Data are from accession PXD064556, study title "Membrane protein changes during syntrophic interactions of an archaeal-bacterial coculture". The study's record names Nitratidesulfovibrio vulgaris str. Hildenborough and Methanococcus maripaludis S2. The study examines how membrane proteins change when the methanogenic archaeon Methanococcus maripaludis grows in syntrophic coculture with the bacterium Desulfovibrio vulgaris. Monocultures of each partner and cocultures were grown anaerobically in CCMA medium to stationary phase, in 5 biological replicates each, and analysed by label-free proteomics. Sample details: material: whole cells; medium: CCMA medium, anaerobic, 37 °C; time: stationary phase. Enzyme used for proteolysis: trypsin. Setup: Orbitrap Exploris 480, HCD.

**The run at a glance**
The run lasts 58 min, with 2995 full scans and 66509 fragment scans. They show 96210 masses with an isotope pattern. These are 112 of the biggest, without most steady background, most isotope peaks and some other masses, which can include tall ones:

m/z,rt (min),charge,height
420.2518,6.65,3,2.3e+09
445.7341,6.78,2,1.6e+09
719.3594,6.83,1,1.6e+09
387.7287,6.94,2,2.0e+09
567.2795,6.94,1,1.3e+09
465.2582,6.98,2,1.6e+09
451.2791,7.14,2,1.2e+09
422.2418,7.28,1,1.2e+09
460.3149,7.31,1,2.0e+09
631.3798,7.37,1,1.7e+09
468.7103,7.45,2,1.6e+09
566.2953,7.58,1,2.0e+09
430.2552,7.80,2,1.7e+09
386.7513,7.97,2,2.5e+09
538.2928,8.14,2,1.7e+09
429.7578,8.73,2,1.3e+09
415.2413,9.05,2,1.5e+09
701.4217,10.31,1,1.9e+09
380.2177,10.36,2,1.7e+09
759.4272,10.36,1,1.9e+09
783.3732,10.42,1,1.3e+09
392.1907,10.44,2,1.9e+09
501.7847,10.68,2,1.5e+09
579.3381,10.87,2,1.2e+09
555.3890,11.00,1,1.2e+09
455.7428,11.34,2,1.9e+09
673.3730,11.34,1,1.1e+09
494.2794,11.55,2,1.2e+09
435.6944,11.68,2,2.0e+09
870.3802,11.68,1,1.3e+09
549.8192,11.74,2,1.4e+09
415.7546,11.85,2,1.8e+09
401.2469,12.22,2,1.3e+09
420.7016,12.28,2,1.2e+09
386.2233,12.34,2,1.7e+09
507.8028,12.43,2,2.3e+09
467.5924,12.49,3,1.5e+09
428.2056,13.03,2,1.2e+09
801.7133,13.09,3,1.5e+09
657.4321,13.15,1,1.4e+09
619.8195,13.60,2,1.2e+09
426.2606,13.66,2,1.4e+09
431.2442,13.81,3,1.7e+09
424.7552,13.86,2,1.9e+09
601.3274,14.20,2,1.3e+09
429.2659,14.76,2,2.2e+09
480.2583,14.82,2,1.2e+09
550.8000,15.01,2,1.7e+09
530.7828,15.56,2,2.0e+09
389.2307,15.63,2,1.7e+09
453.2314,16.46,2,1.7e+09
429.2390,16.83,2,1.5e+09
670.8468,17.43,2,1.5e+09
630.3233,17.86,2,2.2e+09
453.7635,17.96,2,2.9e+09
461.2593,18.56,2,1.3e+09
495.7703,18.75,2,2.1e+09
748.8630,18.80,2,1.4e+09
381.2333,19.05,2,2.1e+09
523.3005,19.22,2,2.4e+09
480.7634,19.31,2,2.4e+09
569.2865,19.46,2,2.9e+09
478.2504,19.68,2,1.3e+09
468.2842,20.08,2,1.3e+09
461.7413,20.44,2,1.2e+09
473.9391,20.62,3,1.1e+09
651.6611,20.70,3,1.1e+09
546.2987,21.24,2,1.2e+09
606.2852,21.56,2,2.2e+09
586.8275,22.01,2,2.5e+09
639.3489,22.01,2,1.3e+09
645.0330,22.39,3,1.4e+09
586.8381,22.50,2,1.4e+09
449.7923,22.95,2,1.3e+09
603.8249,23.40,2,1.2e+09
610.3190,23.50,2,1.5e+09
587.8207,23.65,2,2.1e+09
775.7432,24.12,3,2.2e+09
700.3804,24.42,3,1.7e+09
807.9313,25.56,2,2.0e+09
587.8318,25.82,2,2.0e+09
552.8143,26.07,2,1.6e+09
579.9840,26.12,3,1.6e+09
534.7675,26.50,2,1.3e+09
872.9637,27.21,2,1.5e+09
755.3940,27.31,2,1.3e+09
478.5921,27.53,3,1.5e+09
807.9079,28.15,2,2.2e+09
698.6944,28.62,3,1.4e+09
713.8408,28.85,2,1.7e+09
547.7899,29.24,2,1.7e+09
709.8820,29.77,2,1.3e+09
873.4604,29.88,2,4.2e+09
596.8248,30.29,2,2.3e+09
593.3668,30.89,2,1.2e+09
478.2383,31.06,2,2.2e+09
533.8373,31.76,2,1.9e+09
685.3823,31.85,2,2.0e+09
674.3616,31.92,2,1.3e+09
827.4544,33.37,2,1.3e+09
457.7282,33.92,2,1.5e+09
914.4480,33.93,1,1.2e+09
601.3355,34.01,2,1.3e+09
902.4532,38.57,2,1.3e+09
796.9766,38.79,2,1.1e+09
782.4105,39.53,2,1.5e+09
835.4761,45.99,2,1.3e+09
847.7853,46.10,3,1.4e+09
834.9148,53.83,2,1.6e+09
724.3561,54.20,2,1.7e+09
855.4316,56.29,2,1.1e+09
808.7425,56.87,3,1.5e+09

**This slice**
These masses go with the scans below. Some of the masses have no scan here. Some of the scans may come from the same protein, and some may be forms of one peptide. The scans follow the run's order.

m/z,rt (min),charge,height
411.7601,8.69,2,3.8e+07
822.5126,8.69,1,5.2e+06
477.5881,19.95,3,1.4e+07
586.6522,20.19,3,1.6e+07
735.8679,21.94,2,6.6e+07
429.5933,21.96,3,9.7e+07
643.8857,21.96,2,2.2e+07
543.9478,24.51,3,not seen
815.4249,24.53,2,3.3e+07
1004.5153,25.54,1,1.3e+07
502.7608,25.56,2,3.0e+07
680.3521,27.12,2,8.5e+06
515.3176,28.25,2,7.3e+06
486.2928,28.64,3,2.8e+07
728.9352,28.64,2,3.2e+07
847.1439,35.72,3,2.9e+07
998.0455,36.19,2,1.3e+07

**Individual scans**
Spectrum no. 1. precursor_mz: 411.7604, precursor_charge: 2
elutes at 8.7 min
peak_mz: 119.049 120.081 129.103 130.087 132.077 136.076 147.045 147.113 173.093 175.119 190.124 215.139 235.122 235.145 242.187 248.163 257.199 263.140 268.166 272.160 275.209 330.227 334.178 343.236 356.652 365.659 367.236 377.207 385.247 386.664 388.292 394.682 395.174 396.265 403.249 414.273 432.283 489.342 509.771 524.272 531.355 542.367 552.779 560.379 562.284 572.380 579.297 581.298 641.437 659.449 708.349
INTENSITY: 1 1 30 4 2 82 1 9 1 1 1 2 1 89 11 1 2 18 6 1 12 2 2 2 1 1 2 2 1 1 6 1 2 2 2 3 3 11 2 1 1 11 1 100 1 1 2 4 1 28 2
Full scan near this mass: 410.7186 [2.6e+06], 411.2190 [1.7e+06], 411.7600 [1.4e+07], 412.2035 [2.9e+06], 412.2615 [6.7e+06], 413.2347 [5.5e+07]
Match: YVATLKK [0.99]
Source protein: Protein translocase subunit SecD (secD, Q72B20, Nitratidesulfovibrio vulgaris)
Peaks accounted for: 129.103 -> y1-18 | 130.087 -> y1-17 | 136.076 -> Y immonium | 147.113 -> y1 | 173.093 -> int. AT | 215.139 -> int. TL | 235.145 -> a2 | 242.187 -> int. LK | 257.199 -> y2-18 | 263.140 -> b2 | 272.160 -> int. VAT | 275.209 -> y2 | 330.227 -> y6^2+ | 334.178 -> b3 | 343.236 -> int. TLK | 385.247 -> int. VATL | 388.292 -> y3 | 403.249 -> prec-17^2+ | 414.273 -> int. ATLK | 489.342 -> y4 | 542.367 -> y5-18 | 560.379 -> y5 | 641.437 -> y6-18 | 659.449 -> y6

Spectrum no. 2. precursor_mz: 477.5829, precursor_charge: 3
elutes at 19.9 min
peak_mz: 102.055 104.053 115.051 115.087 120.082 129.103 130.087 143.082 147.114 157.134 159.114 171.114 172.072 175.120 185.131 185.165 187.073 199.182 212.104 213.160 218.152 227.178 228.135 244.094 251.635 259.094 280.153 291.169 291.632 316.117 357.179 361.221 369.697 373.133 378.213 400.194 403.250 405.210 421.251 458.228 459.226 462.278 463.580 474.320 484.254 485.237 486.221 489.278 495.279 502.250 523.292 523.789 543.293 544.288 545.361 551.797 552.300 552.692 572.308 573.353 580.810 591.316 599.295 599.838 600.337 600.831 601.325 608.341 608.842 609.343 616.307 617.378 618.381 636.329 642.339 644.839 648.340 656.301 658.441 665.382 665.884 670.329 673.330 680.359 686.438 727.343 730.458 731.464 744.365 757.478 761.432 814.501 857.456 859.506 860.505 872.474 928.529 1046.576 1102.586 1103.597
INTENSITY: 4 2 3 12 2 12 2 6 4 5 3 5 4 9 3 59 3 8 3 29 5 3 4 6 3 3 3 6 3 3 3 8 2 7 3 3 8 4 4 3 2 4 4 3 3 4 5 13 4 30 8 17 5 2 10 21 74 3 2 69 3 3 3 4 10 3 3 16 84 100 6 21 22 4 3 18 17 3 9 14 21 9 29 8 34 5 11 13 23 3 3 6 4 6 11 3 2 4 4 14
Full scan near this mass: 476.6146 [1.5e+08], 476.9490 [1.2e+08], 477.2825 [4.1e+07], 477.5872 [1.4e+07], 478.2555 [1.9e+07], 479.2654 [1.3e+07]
Match: AAQRDQLGEMLAK [0.90]
Source protein: Protein translocase subunit SecD (secD, Q72B20, Nitratidesulfovibrio vulgaris)
Peaks accounted for: 102.055 -> E immonium | 104.053 -> M immonium | 115.087 -> a2 | 129.103 -> y1-18 | 130.087 -> y1-17 | 143.082 -> b2 | 147.114 -> y1 | 218.152 -> y2 | 462.278 -> y4 | 485.237 -> b9^2+ | 580.810 -> y10^2+ | 591.316 -> y5 | 636.329 -> y11-17^2+ | 644.839 -> y11^2+ | 648.340 -> y6 | 670.329 -> b6 | 680.359 -> y12^2+ | 761.432 -> y7
Apparently also in the isolation window: RFVVALAGNPNSGK (3+), giving 291.169 -> y3 | 405.210 -> y4 | 573.353 -> b5 | 616.307 -> y6 | 673.330 -> y7 | 686.438 -> b6 | 744.365 -> y8 | 757.478 -> b7 | 814.501 -> b8 | 857.456 -> y9

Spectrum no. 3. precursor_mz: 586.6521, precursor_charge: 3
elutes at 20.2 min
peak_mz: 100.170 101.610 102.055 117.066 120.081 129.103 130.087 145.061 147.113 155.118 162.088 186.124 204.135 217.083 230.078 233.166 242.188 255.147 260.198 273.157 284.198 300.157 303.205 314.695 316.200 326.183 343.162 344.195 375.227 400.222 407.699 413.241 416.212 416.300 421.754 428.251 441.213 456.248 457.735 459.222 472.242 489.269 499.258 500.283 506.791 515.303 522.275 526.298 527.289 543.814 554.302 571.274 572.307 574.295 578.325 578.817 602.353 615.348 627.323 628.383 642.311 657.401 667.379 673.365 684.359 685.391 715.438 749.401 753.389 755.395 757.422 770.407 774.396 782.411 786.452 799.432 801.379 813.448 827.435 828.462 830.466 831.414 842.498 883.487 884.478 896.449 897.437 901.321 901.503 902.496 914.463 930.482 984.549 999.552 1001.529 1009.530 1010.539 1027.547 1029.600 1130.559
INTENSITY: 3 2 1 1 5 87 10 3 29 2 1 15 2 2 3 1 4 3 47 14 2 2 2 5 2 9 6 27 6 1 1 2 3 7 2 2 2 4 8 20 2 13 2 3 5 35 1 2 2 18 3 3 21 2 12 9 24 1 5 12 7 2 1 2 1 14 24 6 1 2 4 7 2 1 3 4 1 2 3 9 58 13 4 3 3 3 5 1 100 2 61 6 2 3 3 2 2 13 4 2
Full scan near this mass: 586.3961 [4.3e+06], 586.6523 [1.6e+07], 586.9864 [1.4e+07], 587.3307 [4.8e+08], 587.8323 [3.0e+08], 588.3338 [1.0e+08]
Match: NRIDQFGVAEPDIRK [0.90]
Source protein: Protein translocase subunit SecD (secD, Q72B20, Nitratidesulfovibrio vulgaris)
Peaks accounted for: 102.055 -> E immonium | 120.081 -> F immonium | 129.103 -> y1-18 | 130.087 -> y1-17 | 147.113 -> y1 | 314.695 -> y5^2+ | 407.699 -> b7-17^2+ | 416.212 -> b7^2+ | 416.300 -> y3 | 499.258 -> b4 | 627.323 -> b5 | 628.383 -> y5 | 757.422 -> y6 | 774.396 -> b6 | 813.448 -> y14-18^2+ | 828.462 -> y7 | 831.414 -> b7 | 930.482 -> b8 | 984.549 -> y9 | 1001.529 -> b9 | 1130.559 -> b10
Apparently also in the isolation window: SGKADILNDIK (2+), giving 145.061 -> b2 | 260.198 -> y2 | 273.157 -> b3 | 344.195 -> b4 | 375.227 -> y3 | 459.222 -> b5 | 489.269 -> y4 | 572.307 -> b6 | 602.353 -> y5 | 685.391 -> b7 | 715.438 -> y6 | 799.432 -> b8 | 830.466 -> y7 | 901.503 -> y8 | 914.463 -> b9 | 1027.547 -> b10 | 1029.600 -> y9

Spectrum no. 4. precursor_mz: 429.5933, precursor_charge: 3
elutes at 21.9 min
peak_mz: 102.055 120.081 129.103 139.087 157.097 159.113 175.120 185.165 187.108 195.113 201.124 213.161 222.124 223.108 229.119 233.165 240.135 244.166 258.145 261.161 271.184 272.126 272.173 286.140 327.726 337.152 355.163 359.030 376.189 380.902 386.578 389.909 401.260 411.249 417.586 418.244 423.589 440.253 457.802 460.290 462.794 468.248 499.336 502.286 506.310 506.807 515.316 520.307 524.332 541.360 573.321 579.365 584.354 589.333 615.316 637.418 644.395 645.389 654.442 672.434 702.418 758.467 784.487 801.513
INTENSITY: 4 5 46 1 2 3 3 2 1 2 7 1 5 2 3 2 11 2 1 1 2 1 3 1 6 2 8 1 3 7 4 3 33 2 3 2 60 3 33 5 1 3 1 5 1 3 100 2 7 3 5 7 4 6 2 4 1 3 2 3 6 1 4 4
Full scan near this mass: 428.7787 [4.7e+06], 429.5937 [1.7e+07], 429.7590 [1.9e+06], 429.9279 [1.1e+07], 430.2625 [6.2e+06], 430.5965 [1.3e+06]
Match: EKDIFILRPR [0.99]
Source protein: Protein translocase subunit SecD (secD, Q72B20, Nitratidesulfovibrio vulgaris)
Peaks accounted for: 102.055 -> a1 | 120.081 -> F immonium | 175.120 -> y1 | 201.124 -> int. DI-28 | 229.119 -> int. DI | 233.165 -> int. IF-28 | 240.135 -> b2-18 | 258.145 -> b2 | 261.161 -> int. IF | 271.184 -> y4^2+ | 272.173 -> y2 | 327.726 -> y5^2+ | 355.163 -> b3-18 | 376.189 -> int. DIF | 386.578 -> y9^3+ | 401.260 -> y6^2+ | 411.249 -> y3-17 | 423.589 -> prec-18^3+ | 457.802 -> y7^2+ | 468.248 -> b4-18 | 506.310 -> y8-18^2+ | 506.807 -> y8-17^2+ | 515.316 -> y8^2+ | 524.332 -> y4-17 | 541.360 -> y4 | 579.365 -> y9^2+ | 615.316 -> b5-18 | 637.418 -> y5-17 | 654.442 -> y5 | 784.487 -> y6-17 | 801.513 -> y6

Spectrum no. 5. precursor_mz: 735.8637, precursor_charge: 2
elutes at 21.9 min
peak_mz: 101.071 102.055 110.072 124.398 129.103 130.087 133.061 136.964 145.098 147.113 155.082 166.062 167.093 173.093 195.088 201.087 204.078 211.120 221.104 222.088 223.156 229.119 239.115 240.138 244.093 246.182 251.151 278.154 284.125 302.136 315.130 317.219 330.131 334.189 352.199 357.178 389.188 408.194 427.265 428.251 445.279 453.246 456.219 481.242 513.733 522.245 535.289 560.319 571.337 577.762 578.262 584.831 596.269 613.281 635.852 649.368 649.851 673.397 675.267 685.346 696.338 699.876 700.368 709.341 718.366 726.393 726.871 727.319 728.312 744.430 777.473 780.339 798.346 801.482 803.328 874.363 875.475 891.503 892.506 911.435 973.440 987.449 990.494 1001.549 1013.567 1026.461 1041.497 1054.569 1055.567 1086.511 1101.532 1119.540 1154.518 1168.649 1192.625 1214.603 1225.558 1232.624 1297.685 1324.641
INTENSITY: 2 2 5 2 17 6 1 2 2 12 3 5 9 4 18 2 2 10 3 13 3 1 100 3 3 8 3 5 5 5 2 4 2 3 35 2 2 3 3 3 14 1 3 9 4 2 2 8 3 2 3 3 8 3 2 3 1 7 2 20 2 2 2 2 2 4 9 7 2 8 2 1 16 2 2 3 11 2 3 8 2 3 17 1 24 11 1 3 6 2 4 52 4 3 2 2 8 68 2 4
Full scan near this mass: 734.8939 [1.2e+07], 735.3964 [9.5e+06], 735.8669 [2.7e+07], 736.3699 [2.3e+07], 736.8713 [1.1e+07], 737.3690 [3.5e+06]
Match: THIEDMALDQAVK [0.90]
Source protein: Protein translocase subunit SecD (secD, Q72B20, Nitratidesulfovibrio vulgaris)
Peaks accounted for: 101.071 -> Q immonium | 102.055 -> E immonium | 110.072 -> H immonium | 129.103 -> y1-18 | 130.087 -> y1-17 | 147.113 -> y1 | 211.120 -> a2 | 221.104 -> b2-18 | 223.156 -> int. HI-28 | 229.119 -> int. LD | 239.115 -> b2 | 244.093 -> int. DQ | 246.182 -> y2 | 251.151 -> int. HI | 315.130 -> int. DQA | 317.219 -> y3 | 334.189 -> b3-18 | 352.199 -> b3 | 357.178 -> int. LDQ | 427.265 -> y4-18 | 428.251 -> y4-17 | 445.279 -> y4 | 453.246 -> a4 | 456.219 -> b8^2+ | 481.242 -> b4 | 513.733 -> b9^2+ | 577.762 -> b10^2+ | 578.262 -> b5-18 | 596.269 -> b5 | 613.281 -> b11^2+ | 685.346 -> y12^2+ | 744.430 -> y7 | 780.339 -> b7-18 | 798.346 -> b7 | 875.475 -> y8 | 911.435 -> b8 | 990.494 -> y9 | 1026.461 -> b9 | 1101.532 -> y10-18 | 1119.540 -> y10 | 1154.518 -> b10 | 1214.603 -> y11-18 | 1225.558 -> b11 | 1232.624 -> y11
Apparently also in the isolation window: ATELYDKLKEMK (2+), giving 173.093 -> b2 | 278.154 -> y2 | 302.136 -> b3 | 535.289 -> y4 | 891.503 -> y7 | 1054.569 -> y8

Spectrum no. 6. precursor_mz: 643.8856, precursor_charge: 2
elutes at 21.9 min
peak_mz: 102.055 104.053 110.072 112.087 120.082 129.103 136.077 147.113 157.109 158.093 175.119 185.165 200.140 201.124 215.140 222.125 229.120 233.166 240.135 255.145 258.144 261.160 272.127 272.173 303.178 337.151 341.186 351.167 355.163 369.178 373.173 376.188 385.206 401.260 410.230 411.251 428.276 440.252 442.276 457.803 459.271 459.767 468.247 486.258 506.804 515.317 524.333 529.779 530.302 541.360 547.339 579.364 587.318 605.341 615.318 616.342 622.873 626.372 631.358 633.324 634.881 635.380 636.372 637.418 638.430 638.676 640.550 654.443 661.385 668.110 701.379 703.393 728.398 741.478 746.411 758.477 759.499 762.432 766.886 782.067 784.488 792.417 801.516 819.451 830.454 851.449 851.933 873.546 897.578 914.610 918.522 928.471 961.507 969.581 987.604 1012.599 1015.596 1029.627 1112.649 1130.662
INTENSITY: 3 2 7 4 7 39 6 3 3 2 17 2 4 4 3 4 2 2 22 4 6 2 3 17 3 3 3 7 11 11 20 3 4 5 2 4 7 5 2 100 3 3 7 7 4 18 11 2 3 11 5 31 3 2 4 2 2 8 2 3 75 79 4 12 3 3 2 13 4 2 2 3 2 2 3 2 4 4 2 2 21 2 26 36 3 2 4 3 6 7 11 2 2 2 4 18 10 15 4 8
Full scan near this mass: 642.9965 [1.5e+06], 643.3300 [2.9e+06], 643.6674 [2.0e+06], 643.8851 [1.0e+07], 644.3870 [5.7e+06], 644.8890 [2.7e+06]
The same neutral mass as scan 4, at another charge and at about the same time. Recurring here: scan 4's y2, y4, y5, y6, y6^2+, y7^2+, y8^2+ and y9^2+.
Match: EKDIFILRPR [0.99]
Source protein: Protein translocase subunit SecD (secD, Q72B20, Nitratidesulfovibrio vulgaris)
Peaks accounted for: 102.055 -> a1 | 112.087 -> R-17 immonium | 120.082 -> F immonium | 157.109 -> y1-18 | 158.093 -> y1-17 | 175.119 -> y1 | 201.124 -> int. DI-28 | 229.120 -> int. DI | 233.166 -> int. IF-28 | 240.135 -> b2-18 | 255.145 -> y2-17 | 258.144 -> b2 | 261.160 -> int. IF | 272.173 -> y2 | 355.163 -> b3-18 | 373.173 -> b3 | 376.188 -> int. DIF | 401.260 -> y6^2+ | 411.251 -> y3-17 | 428.276 -> y3 | 457.803 -> y7^2+ | 468.247 -> b4-18 | 486.258 -> b4 | 506.804 -> y8-17^2+ | 515.317 -> y8^2+ | 524.333 -> y4-17 | 541.360 -> y4 | 579.364 -> y9^2+ | 615.318 -> b5-18 | 633.324 -> b5 | 634.881 -> prec-18^2+ | 635.380 -> prec-18^2+ 13C | 637.418 -> y5-17 | 654.443 -> y5 | 728.398 -> b6-18 | 746.411 -> b6 | 784.488 -> y6-17 | 801.516 -> y6 | 897.578 -> y7-17 | 987.604 -> a8 | 1012.599 -> y8-17 | 1015.596 -> b8 | 1029.627 -> y8 | 1112.649 -> b9

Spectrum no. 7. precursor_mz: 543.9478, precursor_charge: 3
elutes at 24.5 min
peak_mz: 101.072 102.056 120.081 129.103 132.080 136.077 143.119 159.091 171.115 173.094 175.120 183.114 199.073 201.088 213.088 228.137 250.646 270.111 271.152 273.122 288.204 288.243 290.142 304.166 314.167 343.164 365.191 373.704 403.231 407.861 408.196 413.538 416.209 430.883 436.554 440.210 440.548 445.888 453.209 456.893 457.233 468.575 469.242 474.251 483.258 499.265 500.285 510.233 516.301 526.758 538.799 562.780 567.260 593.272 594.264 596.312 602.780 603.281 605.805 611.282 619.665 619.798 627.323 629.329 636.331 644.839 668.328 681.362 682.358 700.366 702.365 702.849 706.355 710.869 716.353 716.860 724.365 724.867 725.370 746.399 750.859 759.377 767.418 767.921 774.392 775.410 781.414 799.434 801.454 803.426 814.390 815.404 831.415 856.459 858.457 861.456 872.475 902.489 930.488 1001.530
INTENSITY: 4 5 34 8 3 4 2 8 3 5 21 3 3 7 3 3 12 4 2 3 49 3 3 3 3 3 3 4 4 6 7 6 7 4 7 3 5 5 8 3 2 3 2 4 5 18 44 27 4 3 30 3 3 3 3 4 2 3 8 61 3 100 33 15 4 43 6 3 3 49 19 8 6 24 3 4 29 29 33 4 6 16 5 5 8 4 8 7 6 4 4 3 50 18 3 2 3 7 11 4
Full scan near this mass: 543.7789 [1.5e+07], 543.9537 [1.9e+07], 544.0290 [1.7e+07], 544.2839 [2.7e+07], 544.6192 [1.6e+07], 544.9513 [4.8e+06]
Relative to scan 3, this peptide measures about 128.11 Da lighter. Shared peaks include that scan's b4, b5, b6, b7, b7^2+, b8 and b9. Shifted by that mass, divided by the ion's charge: scan 3's y5^2+ to 250.646 (y4^2+ here), y7 to 700.366 (y6 here).
Match: NRIDQFGVAEPDIR [0.90]
Source protein: Protein translocase subunit SecD (secD, Q72B20, Nitratidesulfovibrio vulgaris)
Peaks accounted for: 101.072 -> Q immonium | 102.056 -> E immonium | 120.081 -> F immonium | 175.120 -> y1 | 228.137 -> int. GVA | 250.646 -> y4^2+ | 271.152 -> b2 | 288.204 -> y2 | 304.166 -> int. FGV | 314.167 -> b5^2+ | 403.231 -> y3 | 416.209 -> b7^2+ | 457.233 -> b8-17^2+ | 483.258 -> y4-17 | 499.265 -> b4 | 500.285 -> y4 | 605.805 -> b11-17^2+ | 627.323 -> b5 | 629.329 -> y5 | 682.358 -> y6-18 | 700.366 -> y6 | 746.399 -> a6 | 774.392 -> b6 | 799.434 -> y7 | 814.390 -> b7-17 | 831.415 -> b7 | 856.459 -> y8 | 902.489 -> a8 | 930.488 -> b8 | 1001.530 -> b9
Apparently also in the isolation window: WMLRHDRENPLLTGYDR (4+), giving 453.209 -> y3 | 510.233 -> y4 | 611.282 -> y5 | 724.365 -> y6

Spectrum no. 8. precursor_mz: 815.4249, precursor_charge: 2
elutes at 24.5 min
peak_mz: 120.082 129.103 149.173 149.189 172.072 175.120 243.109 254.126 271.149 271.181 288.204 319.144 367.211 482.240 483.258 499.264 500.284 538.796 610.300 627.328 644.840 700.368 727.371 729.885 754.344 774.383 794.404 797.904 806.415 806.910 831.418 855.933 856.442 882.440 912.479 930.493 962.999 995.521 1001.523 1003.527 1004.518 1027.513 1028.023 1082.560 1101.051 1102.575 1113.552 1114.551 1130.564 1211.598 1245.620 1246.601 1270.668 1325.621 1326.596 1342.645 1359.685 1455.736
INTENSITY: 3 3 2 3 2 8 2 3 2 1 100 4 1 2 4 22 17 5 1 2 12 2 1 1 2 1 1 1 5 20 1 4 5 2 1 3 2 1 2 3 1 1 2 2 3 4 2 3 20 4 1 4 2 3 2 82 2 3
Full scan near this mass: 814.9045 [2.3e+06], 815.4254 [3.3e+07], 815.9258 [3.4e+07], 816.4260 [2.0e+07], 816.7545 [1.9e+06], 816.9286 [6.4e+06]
Same neutral mass as scan 7, at another charge and at about the same time. The peaks in common include scan 7's b7, b8, b9, y1, y2, y4, y6 and y8.
Match: NRIDQFGVAEPDIR [0.99]
Source protein: Protein translocase subunit SecD (secD, Q72B20, Nitratidesulfovibrio vulgaris)
Peaks accounted for: 120.082 -> F immonium | 175.120 -> y1 | 254.126 -> b2-17 | 271.149 -> b2 | 271.181 -> y2-17 | 288.204 -> y2 | 367.211 -> b3-17 | 482.240 -> b4-17 | 483.258 -> y4-17 | 499.264 -> b4 | 500.284 -> y4 | 610.300 -> b5-17 | 627.328 -> b5 | 700.368 -> y6 | 774.383 -> b6 | 806.415 -> prec-18^2+ | 806.910 -> prec-17^2+ | 831.418 -> b7 | 856.442 -> y8 | 912.479 -> b8-18 | 930.493 -> b8 | 1001.523 -> b9 | 1003.527 -> y9 | 1102.575 -> a10 | 1113.552 -> b10-17 | 1114.551 -> y10-17 | 1130.564 -> b10 | 1246.601 -> y11 | 1325.621 -> b12-17 | 1342.645 -> b12 | 1359.685 -> y12 | 1455.736 -> b13

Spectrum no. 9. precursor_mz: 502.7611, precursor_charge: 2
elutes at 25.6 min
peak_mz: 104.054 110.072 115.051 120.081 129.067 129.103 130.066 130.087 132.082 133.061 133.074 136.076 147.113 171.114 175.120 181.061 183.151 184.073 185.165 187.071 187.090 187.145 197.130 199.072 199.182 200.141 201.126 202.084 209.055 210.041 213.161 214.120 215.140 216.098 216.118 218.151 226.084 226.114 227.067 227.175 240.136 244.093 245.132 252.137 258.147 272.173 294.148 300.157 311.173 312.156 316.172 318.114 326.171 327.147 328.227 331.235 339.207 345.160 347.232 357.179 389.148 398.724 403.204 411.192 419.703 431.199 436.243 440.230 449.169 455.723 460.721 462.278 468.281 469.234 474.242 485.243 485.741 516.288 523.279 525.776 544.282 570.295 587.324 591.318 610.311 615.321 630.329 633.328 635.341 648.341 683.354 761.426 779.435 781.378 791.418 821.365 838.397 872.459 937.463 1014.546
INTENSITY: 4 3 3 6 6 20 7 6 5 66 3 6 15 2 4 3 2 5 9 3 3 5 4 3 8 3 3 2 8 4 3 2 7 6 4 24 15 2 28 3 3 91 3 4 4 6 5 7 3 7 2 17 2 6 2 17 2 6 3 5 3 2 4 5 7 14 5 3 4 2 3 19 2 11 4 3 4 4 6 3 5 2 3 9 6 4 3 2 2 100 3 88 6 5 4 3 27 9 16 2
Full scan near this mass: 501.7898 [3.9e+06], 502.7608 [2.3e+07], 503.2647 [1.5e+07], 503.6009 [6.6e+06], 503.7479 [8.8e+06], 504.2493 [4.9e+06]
Relative to scan 2, the neutral mass is about 426.22 Da lighter. Recurring here: that scan's y1, y2, y4, y5, y6 and y7.
Match: DQLGEMLAK [0.99]
Source protein: Protein translocase subunit SecD (secD, Q72B20, Nitratidesulfovibrio vulgaris)
Peaks accounted for: 104.054 -> M immonium | 129.103 -> y1-18 | 130.087 -> y1-17 | 147.113 -> y1 | 171.114 -> int. LG | 187.071 -> int. GE | 200.141 -> y2-18 | 201.126 -> y2-17 | 216.098 -> a2 | 218.151 -> y2 | 226.084 -> b2-18 | 227.067 -> b2-17 | 244.093 -> b2 | 245.132 -> int. ML | 300.157 -> int. LGE | 316.172 -> int. MLA | 318.114 -> int. GEM | 331.235 -> y3 | 357.179 -> b3 | 431.199 -> int. LGEM | 436.243 -> y8-18^2+ | 462.278 -> y4 | 591.318 -> y5 | 630.329 -> y6-18 | 648.341 -> y6 | 761.426 -> y7 | 872.459 -> y8-17

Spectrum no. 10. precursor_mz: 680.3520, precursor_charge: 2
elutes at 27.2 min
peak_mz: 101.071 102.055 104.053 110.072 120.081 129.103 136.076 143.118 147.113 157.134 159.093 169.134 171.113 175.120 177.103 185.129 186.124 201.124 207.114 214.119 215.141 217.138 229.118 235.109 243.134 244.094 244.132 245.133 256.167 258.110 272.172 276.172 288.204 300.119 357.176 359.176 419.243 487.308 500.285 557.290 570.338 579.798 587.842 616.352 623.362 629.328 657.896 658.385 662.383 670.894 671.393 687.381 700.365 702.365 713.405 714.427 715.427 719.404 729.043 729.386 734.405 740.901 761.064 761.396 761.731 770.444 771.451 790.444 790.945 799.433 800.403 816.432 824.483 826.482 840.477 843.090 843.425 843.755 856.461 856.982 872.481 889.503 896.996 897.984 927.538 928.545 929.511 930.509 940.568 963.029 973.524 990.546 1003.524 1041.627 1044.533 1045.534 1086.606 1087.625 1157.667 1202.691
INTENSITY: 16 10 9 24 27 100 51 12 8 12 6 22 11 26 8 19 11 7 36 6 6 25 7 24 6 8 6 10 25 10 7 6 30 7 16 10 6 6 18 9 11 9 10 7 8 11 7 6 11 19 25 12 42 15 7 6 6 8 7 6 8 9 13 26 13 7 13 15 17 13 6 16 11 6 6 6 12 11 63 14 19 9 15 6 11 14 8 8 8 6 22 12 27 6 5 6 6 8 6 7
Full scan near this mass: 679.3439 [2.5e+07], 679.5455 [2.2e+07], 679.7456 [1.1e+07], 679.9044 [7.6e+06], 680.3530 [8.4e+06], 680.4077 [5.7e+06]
Relative to scan 7, the neutral mass is about 270.13 Da lighter. The peaks in common include that scan's y1, y2, y4, y5, y6, y7 and y8.
Match: IDQFGVAEPDIR [0.99]
Source protein: Protein translocase subunit SecD (secD, Q72B20, Nitratidesulfovibrio vulgaris)
Peaks accounted for: 101.071 -> Q immonium | 102.055 -> E immonium | 120.081 -> F immonium | 175.120 -> y1 | 201.124 -> a2 | 229.118 -> b2 | 288.204 -> y2 | 357.176 -> b3 | 500.285 -> y4 | 557.290 -> y10-18^2+ | 629.328 -> y5 | 700.365 -> y6 | 799.433 -> y7 | 856.461 -> y8 | 1003.524 -> y9

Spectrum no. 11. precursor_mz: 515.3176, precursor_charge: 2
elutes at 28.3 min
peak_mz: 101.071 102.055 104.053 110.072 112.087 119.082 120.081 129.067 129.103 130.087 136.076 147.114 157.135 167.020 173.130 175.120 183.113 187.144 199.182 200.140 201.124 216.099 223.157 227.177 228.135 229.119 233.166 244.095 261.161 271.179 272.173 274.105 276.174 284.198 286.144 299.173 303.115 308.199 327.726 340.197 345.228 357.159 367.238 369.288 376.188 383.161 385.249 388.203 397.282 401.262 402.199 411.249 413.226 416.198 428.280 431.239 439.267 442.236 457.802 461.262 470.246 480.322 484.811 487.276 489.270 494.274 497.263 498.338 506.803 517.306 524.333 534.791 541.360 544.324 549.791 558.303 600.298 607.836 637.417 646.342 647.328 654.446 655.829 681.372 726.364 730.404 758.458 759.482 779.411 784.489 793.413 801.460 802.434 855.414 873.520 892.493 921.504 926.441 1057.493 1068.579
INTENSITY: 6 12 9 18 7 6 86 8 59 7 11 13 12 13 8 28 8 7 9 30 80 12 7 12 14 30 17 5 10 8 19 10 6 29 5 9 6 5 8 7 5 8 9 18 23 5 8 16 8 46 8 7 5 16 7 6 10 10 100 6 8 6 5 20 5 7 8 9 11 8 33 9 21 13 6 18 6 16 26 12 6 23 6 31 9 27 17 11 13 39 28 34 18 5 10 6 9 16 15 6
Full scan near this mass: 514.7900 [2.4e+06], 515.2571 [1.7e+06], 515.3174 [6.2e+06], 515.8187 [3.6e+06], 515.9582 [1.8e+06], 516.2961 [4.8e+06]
Relative to scan 6, the neutral mass is about 257.14 Da lighter. Recurring here: that scan's y1, y2, y3, y4, y5, y6^2+ and y7^2+. Moved by the same mass: that scan's b4 to 229.119 (b2 here), b5 to 376.188 (b3 here), b6 to 489.270 (b4 here), b8 to 758.458 (b6 here).
Match: DIFILRPR [0.99]
Source protein: Protein translocase subunit SecD (secD, Q72B20, Nitratidesulfovibrio vulgaris)
Peaks accounted for: 112.087 -> R-17 immonium | 120.081 -> F immonium | 175.120 -> y1 | 201.124 -> a2 | 229.119 -> b2 | 271.179 -> y4^2+ | 272.173 -> y2 | 327.726 -> y5^2+ | 376.188 -> b3 | 401.262 -> y6^2+ | 411.249 -> y3-17 | 428.280 -> y3 | 457.802 -> y7^2+ | 489.270 -> b4 | 506.803 -> prec-17^2+ | 524.333 -> y4-17 | 541.360 -> y4 | 637.417 -> y5-17 | 654.446 -> y5 | 758.458 -> b6 | 784.489 -> y6-17

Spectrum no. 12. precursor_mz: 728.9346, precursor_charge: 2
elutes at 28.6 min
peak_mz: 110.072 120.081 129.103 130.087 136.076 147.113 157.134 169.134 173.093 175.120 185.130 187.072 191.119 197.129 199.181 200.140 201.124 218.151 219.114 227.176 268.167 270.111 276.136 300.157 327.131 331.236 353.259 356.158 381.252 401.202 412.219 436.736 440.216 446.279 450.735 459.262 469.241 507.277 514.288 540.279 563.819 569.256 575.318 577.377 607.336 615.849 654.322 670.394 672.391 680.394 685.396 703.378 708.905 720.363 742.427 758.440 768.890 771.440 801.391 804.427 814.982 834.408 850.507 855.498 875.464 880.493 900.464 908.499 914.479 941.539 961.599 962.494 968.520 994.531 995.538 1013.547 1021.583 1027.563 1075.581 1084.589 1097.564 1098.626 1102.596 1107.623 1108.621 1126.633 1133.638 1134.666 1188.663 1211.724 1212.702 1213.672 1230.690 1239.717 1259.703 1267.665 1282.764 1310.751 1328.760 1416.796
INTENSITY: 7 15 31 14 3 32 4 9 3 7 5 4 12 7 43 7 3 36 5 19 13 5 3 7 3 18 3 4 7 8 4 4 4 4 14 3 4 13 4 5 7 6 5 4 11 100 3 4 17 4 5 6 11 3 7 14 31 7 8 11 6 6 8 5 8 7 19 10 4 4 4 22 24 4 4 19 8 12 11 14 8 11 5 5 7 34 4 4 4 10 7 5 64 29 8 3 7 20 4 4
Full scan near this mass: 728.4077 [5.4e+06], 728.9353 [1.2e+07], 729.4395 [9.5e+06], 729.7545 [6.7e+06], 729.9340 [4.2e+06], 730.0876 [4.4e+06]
Match: ILPGDRVEFVLAK [0.99]
Source protein: Protein translocase subunit SecD (secD, Q72B20, Nitratidesulfovibrio vulgaris)
Peaks accounted for: 120.081 -> F immonium | 129.103 -> y1-18 | 130.087 -> y1-17 | 147.113 -> y1 | 157.134 -> int. LA-28 | 185.130 -> int. LA | 199.181 -> a2 | 200.140 -> y2-18 | 201.124 -> y2-17 | 218.151 -> y2 | 227.176 -> b2 | 268.167 -> int. LPG | 270.111 -> int. PGD | 331.236 -> y3 | 353.259 -> a4 | 381.252 -> b4 | 514.288 -> b9^2+ | 563.819 -> b10^2+ | 577.377 -> y5 | 607.336 -> y11-17^2+ | 615.849 -> y11^2+ | 654.322 -> int. PGDRVE | 672.391 -> y12^2+ | 880.493 -> b8 | 1027.563 -> b9 | 1108.621 -> b10-18 | 1126.633 -> b10 | 1133.638 -> y10 | 1211.724 -> a11 | 1213.672 -> y11-17 | 1230.690 -> y11 | 1239.717 -> b11 | 1282.764 -> a12 | 1310.751 -> b12
Apparently also in the isolation window: ATEATPRPVALLSATQEASLR (3+), giving 173.093 -> b2 | 175.120 -> y1 | 575.318 -> y5 | 703.378 -> y6 | 804.427 -> y7 | 875.464 -> y8 | 962.494 -> y9 | 994.531 -> b10 | 1075.581 -> y10 | 1107.623 -> b11 | 1188.663 -> y11 | 1259.703 -> y12

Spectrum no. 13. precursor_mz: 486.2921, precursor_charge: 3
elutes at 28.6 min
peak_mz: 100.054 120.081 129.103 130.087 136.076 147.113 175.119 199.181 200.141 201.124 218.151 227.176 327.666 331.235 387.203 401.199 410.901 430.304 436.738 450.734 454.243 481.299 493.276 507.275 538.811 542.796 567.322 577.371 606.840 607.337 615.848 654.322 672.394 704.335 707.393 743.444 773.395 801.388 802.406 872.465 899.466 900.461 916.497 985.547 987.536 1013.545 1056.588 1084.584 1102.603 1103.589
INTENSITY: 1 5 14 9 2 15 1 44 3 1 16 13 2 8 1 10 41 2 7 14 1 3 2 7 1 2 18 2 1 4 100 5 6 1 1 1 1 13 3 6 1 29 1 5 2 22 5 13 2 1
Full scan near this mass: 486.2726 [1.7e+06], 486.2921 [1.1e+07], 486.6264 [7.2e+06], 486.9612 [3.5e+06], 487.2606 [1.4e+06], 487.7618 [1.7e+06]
Same neutral mass as scan 12, in a different charge state and at about the same time. Shared peaks include scan 12's b2, y1, y2, y3, y5, y11^2+ and y12^2+.
Match: ILPGDRVEFVLAK [0.99]
Source protein: Protein translocase subunit SecD (secD, Q72B20, Nitratidesulfovibrio vulgaris)
Peaks accounted for: 120.081 -> F immonium | 129.103 -> y1-18 | 130.087 -> y1-17 | 147.113 -> y1 | 199.181 -> a2 | 200.141 -> y2-18 | 201.124 -> y2-17 | 218.151 -> y2 | 227.176 -> b2 | 331.235 -> y3 | 410.901 -> y11^3+ | 430.304 -> y4 | 481.299 -> y8^2+ | 538.811 -> y9^2+ | 567.322 -> y10^2+ | 577.371 -> y5 | 606.840 -> y11-18^2+ | 607.337 -> y11-17^2+ | 615.848 -> y11^2+ | 654.322 -> int. PGDRVE | 672.394 -> y12^2+

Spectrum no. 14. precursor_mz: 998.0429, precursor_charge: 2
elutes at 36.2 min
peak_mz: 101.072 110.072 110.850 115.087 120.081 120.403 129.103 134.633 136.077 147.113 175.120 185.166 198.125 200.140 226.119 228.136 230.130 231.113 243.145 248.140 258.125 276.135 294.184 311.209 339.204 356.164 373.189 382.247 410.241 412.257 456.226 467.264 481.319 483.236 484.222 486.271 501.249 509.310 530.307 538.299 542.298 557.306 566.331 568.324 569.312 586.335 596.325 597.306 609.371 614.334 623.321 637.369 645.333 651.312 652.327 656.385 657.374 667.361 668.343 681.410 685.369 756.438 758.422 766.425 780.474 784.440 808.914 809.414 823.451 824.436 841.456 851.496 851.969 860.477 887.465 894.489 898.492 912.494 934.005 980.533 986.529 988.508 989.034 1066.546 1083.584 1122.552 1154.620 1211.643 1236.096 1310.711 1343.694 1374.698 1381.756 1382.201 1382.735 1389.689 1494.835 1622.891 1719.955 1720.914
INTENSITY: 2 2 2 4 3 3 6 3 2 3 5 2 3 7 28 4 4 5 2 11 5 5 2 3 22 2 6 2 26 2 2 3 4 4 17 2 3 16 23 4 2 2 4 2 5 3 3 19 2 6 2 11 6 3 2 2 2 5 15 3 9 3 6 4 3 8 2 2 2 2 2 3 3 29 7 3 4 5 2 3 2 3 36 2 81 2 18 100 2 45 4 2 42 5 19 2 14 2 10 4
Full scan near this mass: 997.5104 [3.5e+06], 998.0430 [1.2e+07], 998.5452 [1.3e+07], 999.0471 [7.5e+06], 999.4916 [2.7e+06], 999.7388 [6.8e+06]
Match: QFPQLAVGAPVEIDGGQLR [0.99]
Source protein: Protein translocase subunit SecD (secD, Q72B20, Nitratidesulfovibrio vulgaris)
Peaks accounted for: 101.072 -> a1 | 120.081 -> F immonium | 175.120 -> y1 | 198.125 -> int. PQ-28 | 226.119 -> int. PQ | 228.136 -> int. AVG | 248.140 -> a2 | 258.125 -> b2-18 | 276.135 -> b2 | 339.204 -> int. PQL | 356.164 -> b3-17 | 373.189 -> b3 | 410.241 -> int. PQLA | 412.257 -> int. QLAV | 483.236 -> b4-18 | 484.222 -> b4-17 | 486.271 -> int. FPQL | 501.249 -> b4 | 509.310 -> int. PQLAV | 530.307 -> y5 | 542.298 -> y10^2+ | 566.331 -> int. PQLAVG | 586.335 -> a5 | 596.325 -> b5-18 | 597.306 -> b5-17 | 614.334 -> b5 | 645.333 -> y6 | 657.374 -> a6 | 667.361 -> b6-18 | 668.343 -> b6-17 | 685.369 -> b6 | 758.422 -> y7 | 766.425 -> b7-18 | 784.440 -> b7 | 823.451 -> b8-18 | 824.436 -> b8-17 | 841.456 -> b8 | 851.969 -> y17-17^2+ | 860.477 -> y17^2+ | 887.465 -> y8 | 894.489 -> b9-18 | 912.494 -> b9 | 934.005 -> y18^2+ | 986.529 -> y9 | 989.034 -> prec-18^2+ | 1083.584 -> y10 | 1154.620 -> y11 | 1211.643 -> y12 | 1310.711 -> y13 | 1381.756 -> y14 | 1494.835 -> y15 | 1622.891 -> y16 | 1719.955 -> y17

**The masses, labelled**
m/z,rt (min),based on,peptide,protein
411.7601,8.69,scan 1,YVATLKK,secD
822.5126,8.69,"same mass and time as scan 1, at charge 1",YVATLKK,secD
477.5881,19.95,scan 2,AAQRDQLGEMLAK,secD
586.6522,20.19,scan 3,NRIDQFGVAEPDIRK,secD
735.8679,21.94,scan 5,THIEDMALDQAVK,secD
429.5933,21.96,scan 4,EKDIFILRPR,secD
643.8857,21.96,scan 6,EKDIFILRPR,secD
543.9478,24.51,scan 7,NRIDQFGVAEPDIR,secD
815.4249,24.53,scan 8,NRIDQFGVAEPDIR,secD
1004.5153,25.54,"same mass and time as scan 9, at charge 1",DQLGEMLAK,secD
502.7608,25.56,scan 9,DQLGEMLAK,secD
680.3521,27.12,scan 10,IDQFGVAEPDIR,secD
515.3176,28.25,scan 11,DIFILRPR,secD
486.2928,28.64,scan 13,ILPGDRVEFVLAK,secD
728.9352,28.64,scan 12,ILPGDRVEFVLAK,secD
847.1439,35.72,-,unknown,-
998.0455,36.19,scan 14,QFPQLAVGAPVEIDGGQLR,secD

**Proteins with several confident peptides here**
- Scans 1, 2, 3, 4, 5, 6, 7, 8, 9, 10, 11, 12, 13 and 14: 11 peptides of Protein translocase subunit SecD (secD, Q72B20, Nitratidesulfovibrio vulgaris). These scans cover residues 83-144, 148-160 and 164-178 of its 532 residues.